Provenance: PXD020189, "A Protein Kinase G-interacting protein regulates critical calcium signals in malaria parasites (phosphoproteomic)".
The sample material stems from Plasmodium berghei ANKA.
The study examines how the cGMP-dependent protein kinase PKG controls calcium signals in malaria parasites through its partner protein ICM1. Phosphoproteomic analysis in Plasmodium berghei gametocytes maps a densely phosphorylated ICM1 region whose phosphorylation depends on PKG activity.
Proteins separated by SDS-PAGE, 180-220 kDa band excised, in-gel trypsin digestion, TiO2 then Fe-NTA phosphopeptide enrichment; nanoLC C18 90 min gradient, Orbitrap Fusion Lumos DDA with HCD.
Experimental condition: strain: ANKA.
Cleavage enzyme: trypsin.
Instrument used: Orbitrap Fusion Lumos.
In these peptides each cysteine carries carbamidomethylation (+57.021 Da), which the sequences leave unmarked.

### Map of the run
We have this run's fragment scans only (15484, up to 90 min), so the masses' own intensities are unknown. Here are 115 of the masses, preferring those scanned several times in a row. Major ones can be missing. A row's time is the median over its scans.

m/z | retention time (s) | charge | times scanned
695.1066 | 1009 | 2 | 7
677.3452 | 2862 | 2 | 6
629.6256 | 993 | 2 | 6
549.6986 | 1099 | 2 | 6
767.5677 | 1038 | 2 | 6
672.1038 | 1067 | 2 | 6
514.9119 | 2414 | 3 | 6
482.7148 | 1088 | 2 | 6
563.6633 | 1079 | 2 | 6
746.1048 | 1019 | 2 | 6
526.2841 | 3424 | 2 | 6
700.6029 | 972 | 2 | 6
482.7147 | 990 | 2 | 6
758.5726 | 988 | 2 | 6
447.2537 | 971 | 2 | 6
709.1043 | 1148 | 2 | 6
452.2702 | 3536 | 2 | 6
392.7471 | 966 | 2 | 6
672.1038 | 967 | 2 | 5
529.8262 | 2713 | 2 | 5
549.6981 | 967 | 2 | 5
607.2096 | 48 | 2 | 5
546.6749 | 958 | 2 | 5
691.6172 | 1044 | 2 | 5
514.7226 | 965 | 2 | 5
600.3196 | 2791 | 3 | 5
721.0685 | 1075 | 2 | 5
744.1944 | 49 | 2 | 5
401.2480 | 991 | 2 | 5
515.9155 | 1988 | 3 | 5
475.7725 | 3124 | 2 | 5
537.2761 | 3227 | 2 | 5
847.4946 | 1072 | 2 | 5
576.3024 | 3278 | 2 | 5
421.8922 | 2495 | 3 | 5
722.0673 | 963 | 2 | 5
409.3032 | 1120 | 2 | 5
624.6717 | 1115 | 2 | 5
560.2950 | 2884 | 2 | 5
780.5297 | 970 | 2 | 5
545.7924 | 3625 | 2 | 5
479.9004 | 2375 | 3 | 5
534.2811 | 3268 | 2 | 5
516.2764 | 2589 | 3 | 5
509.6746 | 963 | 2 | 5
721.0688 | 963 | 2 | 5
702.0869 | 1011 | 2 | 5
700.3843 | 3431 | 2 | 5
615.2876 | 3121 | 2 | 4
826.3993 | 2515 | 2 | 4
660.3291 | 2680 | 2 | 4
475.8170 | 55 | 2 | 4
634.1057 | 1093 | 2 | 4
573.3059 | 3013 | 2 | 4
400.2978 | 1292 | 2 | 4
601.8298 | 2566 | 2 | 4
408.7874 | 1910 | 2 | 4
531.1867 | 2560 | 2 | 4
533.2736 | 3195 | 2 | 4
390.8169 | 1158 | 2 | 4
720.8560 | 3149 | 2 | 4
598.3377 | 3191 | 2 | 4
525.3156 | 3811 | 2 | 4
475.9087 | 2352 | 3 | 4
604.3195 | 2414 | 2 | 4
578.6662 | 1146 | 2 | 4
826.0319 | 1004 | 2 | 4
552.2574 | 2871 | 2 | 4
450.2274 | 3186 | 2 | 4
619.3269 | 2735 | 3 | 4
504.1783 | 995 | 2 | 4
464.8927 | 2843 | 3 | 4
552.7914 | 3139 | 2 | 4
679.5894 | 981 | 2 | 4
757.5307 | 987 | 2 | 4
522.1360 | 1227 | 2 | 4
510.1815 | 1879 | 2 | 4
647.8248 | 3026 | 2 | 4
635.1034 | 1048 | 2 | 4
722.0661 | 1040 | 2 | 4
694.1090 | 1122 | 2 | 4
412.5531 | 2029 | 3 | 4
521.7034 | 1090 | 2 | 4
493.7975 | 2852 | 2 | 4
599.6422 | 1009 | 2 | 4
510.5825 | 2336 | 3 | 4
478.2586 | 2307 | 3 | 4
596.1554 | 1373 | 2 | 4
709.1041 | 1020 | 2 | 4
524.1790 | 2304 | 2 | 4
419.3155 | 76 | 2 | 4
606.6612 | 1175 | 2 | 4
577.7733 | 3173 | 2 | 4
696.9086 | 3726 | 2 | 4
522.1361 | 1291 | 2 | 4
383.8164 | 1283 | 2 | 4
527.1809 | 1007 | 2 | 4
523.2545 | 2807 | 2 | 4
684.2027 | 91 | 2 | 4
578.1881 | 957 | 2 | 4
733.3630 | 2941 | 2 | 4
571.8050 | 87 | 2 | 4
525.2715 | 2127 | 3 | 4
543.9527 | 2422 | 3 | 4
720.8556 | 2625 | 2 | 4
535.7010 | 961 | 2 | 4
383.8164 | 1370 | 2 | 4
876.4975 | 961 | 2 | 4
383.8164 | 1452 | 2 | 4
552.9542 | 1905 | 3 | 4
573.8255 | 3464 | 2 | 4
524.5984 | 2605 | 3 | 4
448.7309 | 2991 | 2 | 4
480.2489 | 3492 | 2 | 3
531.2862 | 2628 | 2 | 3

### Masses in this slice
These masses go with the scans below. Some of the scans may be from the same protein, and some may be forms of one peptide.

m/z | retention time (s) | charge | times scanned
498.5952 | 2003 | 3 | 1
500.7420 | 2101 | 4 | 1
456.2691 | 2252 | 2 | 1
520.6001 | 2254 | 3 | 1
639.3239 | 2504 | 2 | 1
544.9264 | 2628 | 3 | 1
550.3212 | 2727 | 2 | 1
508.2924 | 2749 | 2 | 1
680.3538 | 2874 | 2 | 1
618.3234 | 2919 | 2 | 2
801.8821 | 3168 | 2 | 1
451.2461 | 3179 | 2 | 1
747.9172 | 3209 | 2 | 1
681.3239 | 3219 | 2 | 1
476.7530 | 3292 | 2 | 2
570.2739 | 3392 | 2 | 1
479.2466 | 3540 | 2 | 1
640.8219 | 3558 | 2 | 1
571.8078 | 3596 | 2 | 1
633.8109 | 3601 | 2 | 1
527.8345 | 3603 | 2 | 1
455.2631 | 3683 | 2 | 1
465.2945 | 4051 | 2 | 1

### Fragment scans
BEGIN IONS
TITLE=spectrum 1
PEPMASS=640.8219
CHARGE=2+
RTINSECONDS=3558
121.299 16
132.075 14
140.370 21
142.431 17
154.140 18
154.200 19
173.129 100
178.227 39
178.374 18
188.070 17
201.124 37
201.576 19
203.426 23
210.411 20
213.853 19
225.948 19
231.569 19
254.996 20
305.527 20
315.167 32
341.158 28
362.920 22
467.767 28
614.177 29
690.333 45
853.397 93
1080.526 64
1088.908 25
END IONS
Likeliest peptide: SLNLYEDLEGK (confidence 90%)
Identified fragments: a2 173.13 | y7 853.40 | y9 1080.53 | y6 690.33 | b2 201.12 | b3 315.17

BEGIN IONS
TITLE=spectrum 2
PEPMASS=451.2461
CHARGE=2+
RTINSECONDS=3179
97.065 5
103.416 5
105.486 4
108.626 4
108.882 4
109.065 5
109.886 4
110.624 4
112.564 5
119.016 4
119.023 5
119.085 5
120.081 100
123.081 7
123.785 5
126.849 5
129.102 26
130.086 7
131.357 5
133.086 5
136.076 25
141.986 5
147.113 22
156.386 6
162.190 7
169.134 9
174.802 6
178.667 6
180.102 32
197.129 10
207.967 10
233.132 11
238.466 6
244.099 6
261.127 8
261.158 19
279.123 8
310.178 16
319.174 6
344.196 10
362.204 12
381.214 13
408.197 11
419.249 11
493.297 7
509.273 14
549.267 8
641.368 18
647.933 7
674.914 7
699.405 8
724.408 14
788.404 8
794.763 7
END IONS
Likeliest peptide: LM(+15.99)FIAYK (confidence 99%)
Identified fragments: immonium F 120.08 | y1-H2O 129.10 | immonium Y 136.08 | y1 147.11 | y5 641.37 | y2 310.18 | y6-CH4SO 724.41 | y3 381.21 | b3 408.20 | prec-CH4SO^2 419.25 | a2 233.13 | b2-CH4SO 197.13 | b3-CH4SO 344.20 | y6 788.40 | b2 261.13 | y1-NH3 130.09

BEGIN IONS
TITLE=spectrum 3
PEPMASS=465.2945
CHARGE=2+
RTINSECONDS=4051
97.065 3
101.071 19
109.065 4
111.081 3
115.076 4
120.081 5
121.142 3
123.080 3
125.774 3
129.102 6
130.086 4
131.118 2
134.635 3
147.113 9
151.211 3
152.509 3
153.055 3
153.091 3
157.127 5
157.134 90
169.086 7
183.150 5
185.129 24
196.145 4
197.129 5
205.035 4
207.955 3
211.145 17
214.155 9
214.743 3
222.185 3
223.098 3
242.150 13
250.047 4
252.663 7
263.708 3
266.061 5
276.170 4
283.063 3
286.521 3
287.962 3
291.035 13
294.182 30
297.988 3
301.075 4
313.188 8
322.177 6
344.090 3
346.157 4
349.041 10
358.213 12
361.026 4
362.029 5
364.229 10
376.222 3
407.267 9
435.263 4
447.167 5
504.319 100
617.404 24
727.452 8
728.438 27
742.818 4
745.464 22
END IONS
Likeliest peptide: ALQIPLFK (confidence 99%)
Identified fragments: y4 504.32 | a2 157.13 | y2 294.18 | y6-NH3 728.44 | y5 617.40 | b2 185.13 | y6 745.46 | immonium Q 101.07 | internal-IP 211.15 | internal-LQ 242.15 | internal-PLF 358.21 | internal-LQ-CO 214.16 | y3 407.27 | y1 147.11 | b3 313.19 | y4^2 252.66 | y1-H2O 129.10 | internal-IP-CO 183.15 | immonium F 120.08 | y2-H2O 276.17 | y1-NH3 130.09

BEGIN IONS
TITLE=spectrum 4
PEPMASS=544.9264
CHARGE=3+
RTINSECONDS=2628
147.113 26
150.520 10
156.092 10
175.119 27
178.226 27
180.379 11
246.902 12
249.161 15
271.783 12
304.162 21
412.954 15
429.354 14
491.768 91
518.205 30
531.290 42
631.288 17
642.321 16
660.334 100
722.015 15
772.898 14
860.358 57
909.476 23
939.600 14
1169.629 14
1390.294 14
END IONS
Likeliest peptide: KNDCINDIENIER (confidence 99%)
Identified fragments: y5 660.33 | b7 860.36 | y4 531.29 | b4 518.21 | y1 175.12 | y2 304.16 | b5 631.29 | y5-H2O 642.32

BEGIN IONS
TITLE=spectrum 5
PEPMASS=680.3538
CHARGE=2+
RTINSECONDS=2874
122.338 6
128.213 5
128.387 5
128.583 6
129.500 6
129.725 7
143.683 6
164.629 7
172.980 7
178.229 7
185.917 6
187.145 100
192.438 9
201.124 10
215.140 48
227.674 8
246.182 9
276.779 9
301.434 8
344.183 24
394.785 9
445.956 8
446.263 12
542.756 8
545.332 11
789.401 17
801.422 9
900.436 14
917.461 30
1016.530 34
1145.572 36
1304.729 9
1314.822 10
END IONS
Likeliest peptide: TLEVQEDVAEVK (confidence 99%)
Identified fragments: a2 187.15 | b2 215.14 | y10 1145.57 | y9 1016.53 | y8 917.46 | b3 344.18 | y7 789.40 | y8-NH3 900.44 | y4 446.26 | y5 545.33 | y2 246.18

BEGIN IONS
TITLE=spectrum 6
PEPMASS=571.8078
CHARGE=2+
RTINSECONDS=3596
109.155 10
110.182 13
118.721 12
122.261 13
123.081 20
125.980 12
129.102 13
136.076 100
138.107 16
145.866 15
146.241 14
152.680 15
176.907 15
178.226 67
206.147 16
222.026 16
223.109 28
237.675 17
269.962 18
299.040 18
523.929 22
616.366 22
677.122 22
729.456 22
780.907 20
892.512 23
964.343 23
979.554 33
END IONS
Likeliest peptide: YSYLNIIEK (confidence 99%)
Identified fragments: immonium Y 136.08 | y8 979.55 | a2 223.11 | y7 892.51 | y5 616.37 | y6 729.46 | y1-H2O 129.10

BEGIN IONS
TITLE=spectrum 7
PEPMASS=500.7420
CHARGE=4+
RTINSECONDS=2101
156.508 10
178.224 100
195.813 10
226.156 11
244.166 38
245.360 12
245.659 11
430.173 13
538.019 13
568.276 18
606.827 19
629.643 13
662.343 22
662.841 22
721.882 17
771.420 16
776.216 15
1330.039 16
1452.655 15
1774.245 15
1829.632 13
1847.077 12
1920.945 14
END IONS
Likeliest peptide: NSNNETQAEQIDKFHPK (confidence 90%)
Identified fragments: y2 244.17 | y11-NH3^2 662.34 | y11-NH3^2+i 662.84 | y10^2 606.83 | y6 771.42 | b4 430.17 | y2-H2O 226.16

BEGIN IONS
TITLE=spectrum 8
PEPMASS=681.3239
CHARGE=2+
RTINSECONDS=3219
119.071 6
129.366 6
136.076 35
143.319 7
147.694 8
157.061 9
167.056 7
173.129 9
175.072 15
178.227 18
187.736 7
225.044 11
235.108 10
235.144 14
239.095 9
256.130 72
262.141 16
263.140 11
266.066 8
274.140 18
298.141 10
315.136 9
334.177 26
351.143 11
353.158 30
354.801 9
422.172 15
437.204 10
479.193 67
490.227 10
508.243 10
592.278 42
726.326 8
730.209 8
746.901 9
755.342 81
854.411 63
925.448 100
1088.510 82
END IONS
Likeliest peptide: SSVYAVYLGCDK (confidence 99%)
Identified fragments: y8 925.45 | y9 1088.51 | y6 755.34 | b3-H2O 256.13 | y4 479.19 | y7 854.41 | y5 592.28 | immonium Y 136.08 | internal-VYA 334.18 | b3 274.14 | y2 262.14 | b2 175.07 | y3 422.17 | internal-VY-CO 235.14 | internal-VY 263.14 | b4 437.20 | internal-YA 235.11 | b5-H2O 490.23 | b5 508.24 | b2-H2O 157.06

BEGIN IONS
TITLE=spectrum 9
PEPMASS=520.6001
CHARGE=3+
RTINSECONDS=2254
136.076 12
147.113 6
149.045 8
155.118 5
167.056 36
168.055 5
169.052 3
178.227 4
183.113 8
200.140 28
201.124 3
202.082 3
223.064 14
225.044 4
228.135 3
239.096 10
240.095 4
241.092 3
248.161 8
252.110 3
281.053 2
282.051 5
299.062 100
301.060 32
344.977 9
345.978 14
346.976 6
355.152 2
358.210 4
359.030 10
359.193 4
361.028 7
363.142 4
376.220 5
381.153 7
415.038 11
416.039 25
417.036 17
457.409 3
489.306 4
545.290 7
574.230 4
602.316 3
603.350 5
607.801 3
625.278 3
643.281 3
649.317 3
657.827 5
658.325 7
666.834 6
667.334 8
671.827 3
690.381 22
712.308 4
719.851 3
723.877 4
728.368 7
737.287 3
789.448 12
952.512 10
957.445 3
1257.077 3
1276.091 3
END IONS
Likeliest peptide: NLENHYVSNIQTK (confidence 99%)
Identified fragments: a2 200.14 | y6 690.38 | y7 789.45 | immonium Y 136.08 | y8 952.51 | y2 248.16 | y11^2+i 667.33 | internal-ENH 381.15 | y9^2 545.29 | y11-NH3^2 658.33 | y11^2 666.83 | y1 147.11 | y5 603.35 | y3 376.22 | y11-H2O^2 657.83 | y3-NH3 359.19 | y4 489.31 | internal-ENH-H2O 363.14 | y3-H2O 358.21 | b2 228.14 | b8 957.45 | y10^2 602.32

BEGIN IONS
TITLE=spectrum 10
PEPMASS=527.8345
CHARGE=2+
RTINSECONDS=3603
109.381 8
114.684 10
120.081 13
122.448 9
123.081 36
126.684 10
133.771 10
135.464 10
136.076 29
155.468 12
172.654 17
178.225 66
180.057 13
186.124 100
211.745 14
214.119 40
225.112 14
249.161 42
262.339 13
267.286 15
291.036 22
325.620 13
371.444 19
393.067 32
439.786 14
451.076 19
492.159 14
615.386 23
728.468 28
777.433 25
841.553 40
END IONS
Likeliest peptide: NVLLLNQLK (confidence 90%)
Identified fragments: a2 186.12 | y7 841.55 | b2 214.12 | y6 728.47 | y5 615.39

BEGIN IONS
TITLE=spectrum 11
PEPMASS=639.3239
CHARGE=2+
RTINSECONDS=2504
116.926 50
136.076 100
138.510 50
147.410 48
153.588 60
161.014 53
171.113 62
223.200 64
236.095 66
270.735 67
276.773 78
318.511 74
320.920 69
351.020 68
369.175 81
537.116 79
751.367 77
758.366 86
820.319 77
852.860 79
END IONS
Likeliest peptide: IGNEIINETM(+15.99)K (confidence 60%)
Identified fragments: y6 751.37 | b2 171.11

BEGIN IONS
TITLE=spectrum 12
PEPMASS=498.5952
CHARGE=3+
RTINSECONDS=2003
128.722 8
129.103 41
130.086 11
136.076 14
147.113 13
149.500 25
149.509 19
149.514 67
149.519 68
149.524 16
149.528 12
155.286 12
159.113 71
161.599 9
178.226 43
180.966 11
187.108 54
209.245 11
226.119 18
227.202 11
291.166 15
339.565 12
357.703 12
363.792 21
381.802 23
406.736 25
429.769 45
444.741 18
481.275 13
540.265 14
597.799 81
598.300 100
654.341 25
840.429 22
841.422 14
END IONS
Likeliest peptide: SVIPQEGHNIQSGK (confidence 90%)
Identified fragments: y11^2+i 598.30 | y11^2 597.80 | a2 159.11 | b2 187.11 | y1-H2O 129.10 | b6 654.34 | y8 840.43 | y3 291.17 | y10-H2O^2 540.27 | y1 147.11 | y1-NH3 130.09

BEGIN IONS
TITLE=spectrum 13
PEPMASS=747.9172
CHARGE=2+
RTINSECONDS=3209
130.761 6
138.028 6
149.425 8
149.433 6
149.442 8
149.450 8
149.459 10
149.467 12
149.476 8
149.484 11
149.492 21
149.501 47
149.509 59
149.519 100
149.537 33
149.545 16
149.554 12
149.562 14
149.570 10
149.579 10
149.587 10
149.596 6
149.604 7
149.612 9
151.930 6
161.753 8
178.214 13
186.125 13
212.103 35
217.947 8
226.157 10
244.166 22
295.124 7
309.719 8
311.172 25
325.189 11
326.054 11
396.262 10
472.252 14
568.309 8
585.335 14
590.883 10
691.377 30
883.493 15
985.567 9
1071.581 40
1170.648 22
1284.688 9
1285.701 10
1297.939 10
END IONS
Likeliest peptide: IPNVSTNALLNNPK (confidence 99%)
Identified fragments: y10 1071.58 | y13^2 691.38 | internal-PNV 311.17 | y2 244.17 | y11 1170.65 | y8 883.49 | y5 585.34 | y4 472.25 | b3 325.19 | y12+i 1285.70 | y2-H2O 226.16 | y12 1284.69 | y5-NH3 568.31

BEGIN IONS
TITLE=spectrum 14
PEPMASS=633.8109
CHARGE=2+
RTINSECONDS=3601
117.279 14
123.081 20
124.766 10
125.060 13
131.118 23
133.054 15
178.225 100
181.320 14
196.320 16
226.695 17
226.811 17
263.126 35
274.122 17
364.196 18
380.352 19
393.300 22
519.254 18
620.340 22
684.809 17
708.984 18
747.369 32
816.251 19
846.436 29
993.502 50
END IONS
Likeliest peptide: LCFVDLAGSER (confidence 90%)
Identified fragments: y9 993.50 | y7 747.37 | y8 846.44 | y5 519.25 | b2 274.12

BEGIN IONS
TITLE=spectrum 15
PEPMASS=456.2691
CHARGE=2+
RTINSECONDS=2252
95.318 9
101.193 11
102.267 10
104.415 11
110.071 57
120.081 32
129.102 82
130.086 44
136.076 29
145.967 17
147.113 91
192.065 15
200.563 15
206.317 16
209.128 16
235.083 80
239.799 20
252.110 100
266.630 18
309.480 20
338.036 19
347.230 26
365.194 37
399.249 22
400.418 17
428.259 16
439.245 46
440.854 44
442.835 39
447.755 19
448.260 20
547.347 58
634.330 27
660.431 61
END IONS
Likeliest peptide: NHISISIK (confidence 99%)
Identified fragments: b2 252.11 | y1 147.11 | y1-H2O 129.10 | b2-NH3 235.08 | y6 660.43 | y5 547.35 | immonium H 110.07 | y1-NH3 130.09 | b3 365.19 | b6-H2O 634.33 | y3 347.23 | y7^2 399.25 | prec-NH3^2+i 448.26 | prec-NH3^2 447.76

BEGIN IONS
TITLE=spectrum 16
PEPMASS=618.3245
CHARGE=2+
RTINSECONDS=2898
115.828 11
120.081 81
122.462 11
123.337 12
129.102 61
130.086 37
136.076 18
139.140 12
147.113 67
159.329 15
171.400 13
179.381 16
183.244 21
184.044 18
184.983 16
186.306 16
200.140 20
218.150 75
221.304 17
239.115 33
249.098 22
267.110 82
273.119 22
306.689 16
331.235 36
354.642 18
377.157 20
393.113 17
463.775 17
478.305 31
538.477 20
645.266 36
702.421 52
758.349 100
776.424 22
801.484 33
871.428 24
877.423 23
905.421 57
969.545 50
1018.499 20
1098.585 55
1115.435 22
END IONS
Likeliest peptide: HEQSYIFLAK (confidence 99%)
Identified fragments: b6 758.35 | b2 267.11 | immonium F 120.08 | y2 218.15 | y1 147.11 | y1-H2O 129.10 | b7 905.42 | y9 1098.59 | y8 969.55 | y1-NH3 130.09 | b5 645.27 | y3 331.24 | a2 239.12 | y4 478.31 | a7 877.42 | b2-H2O 249.10 | b8 1018.50 | b3-H2O 377.16 | y2-H2O 200.14 | immonium Y 136.08

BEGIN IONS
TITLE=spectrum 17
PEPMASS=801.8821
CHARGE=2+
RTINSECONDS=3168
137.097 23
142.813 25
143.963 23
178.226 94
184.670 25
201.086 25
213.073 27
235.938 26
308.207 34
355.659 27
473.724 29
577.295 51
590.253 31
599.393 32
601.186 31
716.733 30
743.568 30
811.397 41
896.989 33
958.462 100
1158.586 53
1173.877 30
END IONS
Likeliest peptide: GINCTVFAYGATGSGK (confidence 90%)
Identified fragments: y10 958.46 | y12 1158.59 | y7 577.30 | y9 811.40

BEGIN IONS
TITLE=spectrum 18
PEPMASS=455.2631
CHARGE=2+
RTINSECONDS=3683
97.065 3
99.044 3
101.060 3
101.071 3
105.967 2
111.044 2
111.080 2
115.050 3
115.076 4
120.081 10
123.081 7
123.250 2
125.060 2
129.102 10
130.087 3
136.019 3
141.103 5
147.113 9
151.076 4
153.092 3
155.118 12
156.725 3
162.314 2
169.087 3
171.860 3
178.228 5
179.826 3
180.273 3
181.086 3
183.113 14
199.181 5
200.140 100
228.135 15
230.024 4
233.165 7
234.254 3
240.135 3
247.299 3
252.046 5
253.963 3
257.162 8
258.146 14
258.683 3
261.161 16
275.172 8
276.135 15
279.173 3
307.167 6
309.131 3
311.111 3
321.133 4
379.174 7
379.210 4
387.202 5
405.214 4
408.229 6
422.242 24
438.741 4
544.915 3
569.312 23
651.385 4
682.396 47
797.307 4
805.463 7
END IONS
Likeliest peptide: NILFFQK (confidence 99%)
Identified fragments: a2 200.14 | y5 682.40 | y3 422.24 | y4 569.31 | internal-LF 261.16 | b2 228.14 | internal-FQ 276.14 | y2-NH3 258.15 | immonium F 120.08 | y1-H2O 129.10 | y1 147.11 | y2 275.17 | y2-H2O 257.16 | internal-LF-CO 233.17 | internal-LFF 408.23 | y3-NH3 405.21 | y1-NH3 130.09 | immonium Q 101.07

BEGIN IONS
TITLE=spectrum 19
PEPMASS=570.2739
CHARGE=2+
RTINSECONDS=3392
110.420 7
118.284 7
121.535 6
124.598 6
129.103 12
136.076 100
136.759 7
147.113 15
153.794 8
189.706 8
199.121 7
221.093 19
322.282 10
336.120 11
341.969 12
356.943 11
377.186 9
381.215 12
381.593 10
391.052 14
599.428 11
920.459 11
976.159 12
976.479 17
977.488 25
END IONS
Likeliest peptide: YGDYFLYAK (confidence 99%)
Identified fragments: immonium Y 136.08 | b2 221.09 | y8 976.48 | y1 147.11 | y1-H2O 129.10 | y3 381.22 | b3 336.12

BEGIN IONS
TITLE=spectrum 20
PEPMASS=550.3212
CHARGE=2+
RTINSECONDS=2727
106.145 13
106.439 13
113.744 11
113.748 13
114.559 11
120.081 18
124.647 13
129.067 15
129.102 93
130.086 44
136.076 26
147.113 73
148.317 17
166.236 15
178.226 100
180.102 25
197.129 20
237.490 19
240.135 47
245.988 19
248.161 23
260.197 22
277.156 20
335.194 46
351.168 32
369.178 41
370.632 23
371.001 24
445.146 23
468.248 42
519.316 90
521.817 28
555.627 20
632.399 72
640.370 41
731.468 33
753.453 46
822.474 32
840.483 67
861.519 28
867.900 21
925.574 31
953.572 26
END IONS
Likeliest peptide: (-17.03)-QKEVIAISTK (confidence 99%)
Identified fragments: y1-H2O 129.10 | y5 519.32 | y1 147.11 | y6 632.40 | b2 240.14 | y3 335.19 | y1-NH3 130.09 | b4 468.25 | b3 369.18 | y7 731.47 | b3-H2O 351.17 | y2 248.16

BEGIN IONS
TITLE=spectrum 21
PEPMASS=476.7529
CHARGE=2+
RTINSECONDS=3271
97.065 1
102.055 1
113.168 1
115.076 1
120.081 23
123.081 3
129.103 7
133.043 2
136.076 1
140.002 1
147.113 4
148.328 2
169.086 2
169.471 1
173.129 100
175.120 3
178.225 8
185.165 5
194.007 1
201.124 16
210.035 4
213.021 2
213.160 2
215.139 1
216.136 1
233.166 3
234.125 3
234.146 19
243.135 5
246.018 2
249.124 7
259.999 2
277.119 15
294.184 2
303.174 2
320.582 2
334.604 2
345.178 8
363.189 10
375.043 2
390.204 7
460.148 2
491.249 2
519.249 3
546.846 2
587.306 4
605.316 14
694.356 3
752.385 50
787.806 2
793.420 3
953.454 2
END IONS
Likeliest peptide: SLFELESK (confidence 99%)
Identified fragments: a2 173.13 | y6 752.39 | immonium F 120.08 | y2 234.15 | b2 201.12 | internal-FE 277.12 | y5 605.32 | y3 363.19 | y3-H2O 345.18 | y1-H2O 129.10 | internal-LFE 390.20 | internal-FE-CO 249.12 | internal-EL 243.14 | y1 147.11 | y5-H2O 587.31 | internal-FELE 519.25 | y2-H2O 216.14 | internal-EL-CO 215.14 | immonium E 102.06

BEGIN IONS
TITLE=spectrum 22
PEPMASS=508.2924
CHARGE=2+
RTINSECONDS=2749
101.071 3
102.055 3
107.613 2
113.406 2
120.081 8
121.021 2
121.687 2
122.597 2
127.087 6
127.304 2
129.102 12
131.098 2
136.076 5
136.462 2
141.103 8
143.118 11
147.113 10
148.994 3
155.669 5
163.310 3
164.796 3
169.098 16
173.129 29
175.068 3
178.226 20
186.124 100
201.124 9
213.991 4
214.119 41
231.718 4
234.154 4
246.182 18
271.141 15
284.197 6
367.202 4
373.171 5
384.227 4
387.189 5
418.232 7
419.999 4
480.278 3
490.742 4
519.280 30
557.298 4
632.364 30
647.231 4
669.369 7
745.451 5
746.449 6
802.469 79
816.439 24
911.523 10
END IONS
Likeliest peptide: NVGIITGDVK (confidence 99%)
Identified fragments: a2 186.12 | y8 802.47 | b2 214.12 | y6 632.36 | y5 519.28 | y2 246.18 | b3 271.14 | y1-H2O 129.10 | y1 147.11 | y4 418.23 | internal-GII 284.20 | y7 745.45 | internal-ITGD 387.19 | internal-TGDV 373.17 | b4-NH3 367.20 | b4 384.23 | b5-NH3 480.28

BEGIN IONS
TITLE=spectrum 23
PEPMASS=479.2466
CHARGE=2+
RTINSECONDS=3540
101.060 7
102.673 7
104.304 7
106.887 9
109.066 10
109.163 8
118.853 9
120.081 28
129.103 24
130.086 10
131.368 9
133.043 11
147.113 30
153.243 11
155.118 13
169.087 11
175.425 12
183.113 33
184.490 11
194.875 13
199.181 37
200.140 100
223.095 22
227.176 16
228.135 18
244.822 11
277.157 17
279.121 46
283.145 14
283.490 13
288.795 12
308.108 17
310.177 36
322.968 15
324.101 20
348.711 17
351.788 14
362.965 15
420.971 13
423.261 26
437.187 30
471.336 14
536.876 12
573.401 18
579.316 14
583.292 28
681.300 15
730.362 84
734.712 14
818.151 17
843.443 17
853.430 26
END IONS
Likeliest peptide: NLFCLYK (confidence 99%)
Identified fragments: a2 200.14 | y5 730.36 | y2 310.18 | internal-CLY 437.19 | y1 147.11 | y4 583.29 | immonium F 120.08 | y3 423.26 | y1-H2O 129.10 | b2 228.14 | y6 843.44 | immonium C(cam) 133.04 | y1-NH3 130.09

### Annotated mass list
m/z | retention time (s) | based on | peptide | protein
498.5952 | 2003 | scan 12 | SVIPQEGHNIQSGK | Uncharacterized protein (A0A509AFM5)
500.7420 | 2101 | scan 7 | NSNNETQAEQIDKFHPK | THO complex subunit 2, putative (A0A509AWI6)
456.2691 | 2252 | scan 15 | NHISISIK | THO complex subunit 2, putative (A0A509AWI6)
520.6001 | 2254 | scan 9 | NLENHYVSNIQTK | Uncharacterized protein (A0A509AFM5)
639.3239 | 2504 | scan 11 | IGNEIINETM(+15.99)K (uncertain) | Helicase SKI2W, putative (A0A509AIE8), if the peptide is right
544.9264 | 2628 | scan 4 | KNDCINDIENIER | Helicase SKI2W, putative (A0A509AIE8)
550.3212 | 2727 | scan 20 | (-17.03)-QKEVIAISTK | Helicase SKI2W, putative (A0A509AIE8)
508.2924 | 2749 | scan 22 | NVGIITGDVK | Helicase SKI2W, putative (A0A509AIE8)
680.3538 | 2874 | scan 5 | TLEVQEDVAEVK | Kinesin-8, putative (A0A509AIB9)
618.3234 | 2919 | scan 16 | HEQSYIFLAK | Uncharacterized protein (A0A509AFM5)
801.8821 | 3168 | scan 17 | GINCTVFAYGATGSGK | Kinesin-8, putative (A0A509AIB9)
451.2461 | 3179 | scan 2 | LM(+15.99)FIAYK | Helicase SKI2W, putative (A0A509AIE8)
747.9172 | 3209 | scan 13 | IPNVSTNALLNNPK | Helicase SKI2W, putative (A0A509AIE8)
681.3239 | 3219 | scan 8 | SSVYAVYLGCDK | Helicase SKI2W, putative (A0A509AIE8)
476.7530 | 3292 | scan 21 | SLFELESK | Uncharacterized protein (A0A509AFM5)
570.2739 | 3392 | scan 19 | YGDYFLYAK | Uncharacterized protein (A0A509AFM5)
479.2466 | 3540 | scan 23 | NLFCLYK | Kinesin-8, putative (A0A509AIB9)
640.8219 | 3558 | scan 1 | SLNLYEDLEGK | Helicase SKI2W, putative (A0A509AIE8)
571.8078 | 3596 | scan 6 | YSYLNIIEK | Uncharacterized protein (A0A509AFM5)
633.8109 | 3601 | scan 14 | LCFVDLAGSER | Kinesin-8, putative (A0A509AIB9)
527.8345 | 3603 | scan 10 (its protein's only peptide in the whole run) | NVLLLNQLK | Uncharacterized protein (A0A509ALX6) (rests on one peptide)
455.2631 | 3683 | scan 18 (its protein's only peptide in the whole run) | NILFFQK | Zinc finger protein, putative (A0A509ARW0) (rests on one peptide)
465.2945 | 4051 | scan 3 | ALQIPLFK | Helicase SKI2W, putative (A0A509AIE8)

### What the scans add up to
- Scans 1, 2, 3, 4, 8, 13, 20 and 22: 8 peptides of Helicase SKI2W, putative (PBANKA_0811100, A0A509AIE8). These scans cover residues 378-387, 471-480, 826-833, 909-920, 1063-1076, 1145-1157, 1163-1173 and 1286-1292 of its 1363 residues. Scan 11 may belong here too.
- Scans 5, 14, 17 and 23: 4 peptides of Kinesin-8, putative (PBANKA_0805900, A0A509AIB9). These scans cover residues 520-535, 593-604, 670-680 and 821-827 of its 1409 residues.
- Scans 6, 9, 12, 16, 19 and 21: 6 peptides of Uncharacterized protein (PBANKA_0413000, A0A509AFM5). These scans cover residues 186-194, 559-566, 717-729, 1100-1109, 1252-1260 and 1430-1443 of its 1626 residues.
- Scans 7 and 15: 2 peptides of THO complex subunit 2, putative (PBANKA_1462700, A0A509AWI6). These scans cover residues 1108-1115 and 1218-1234 of its 2190 residues.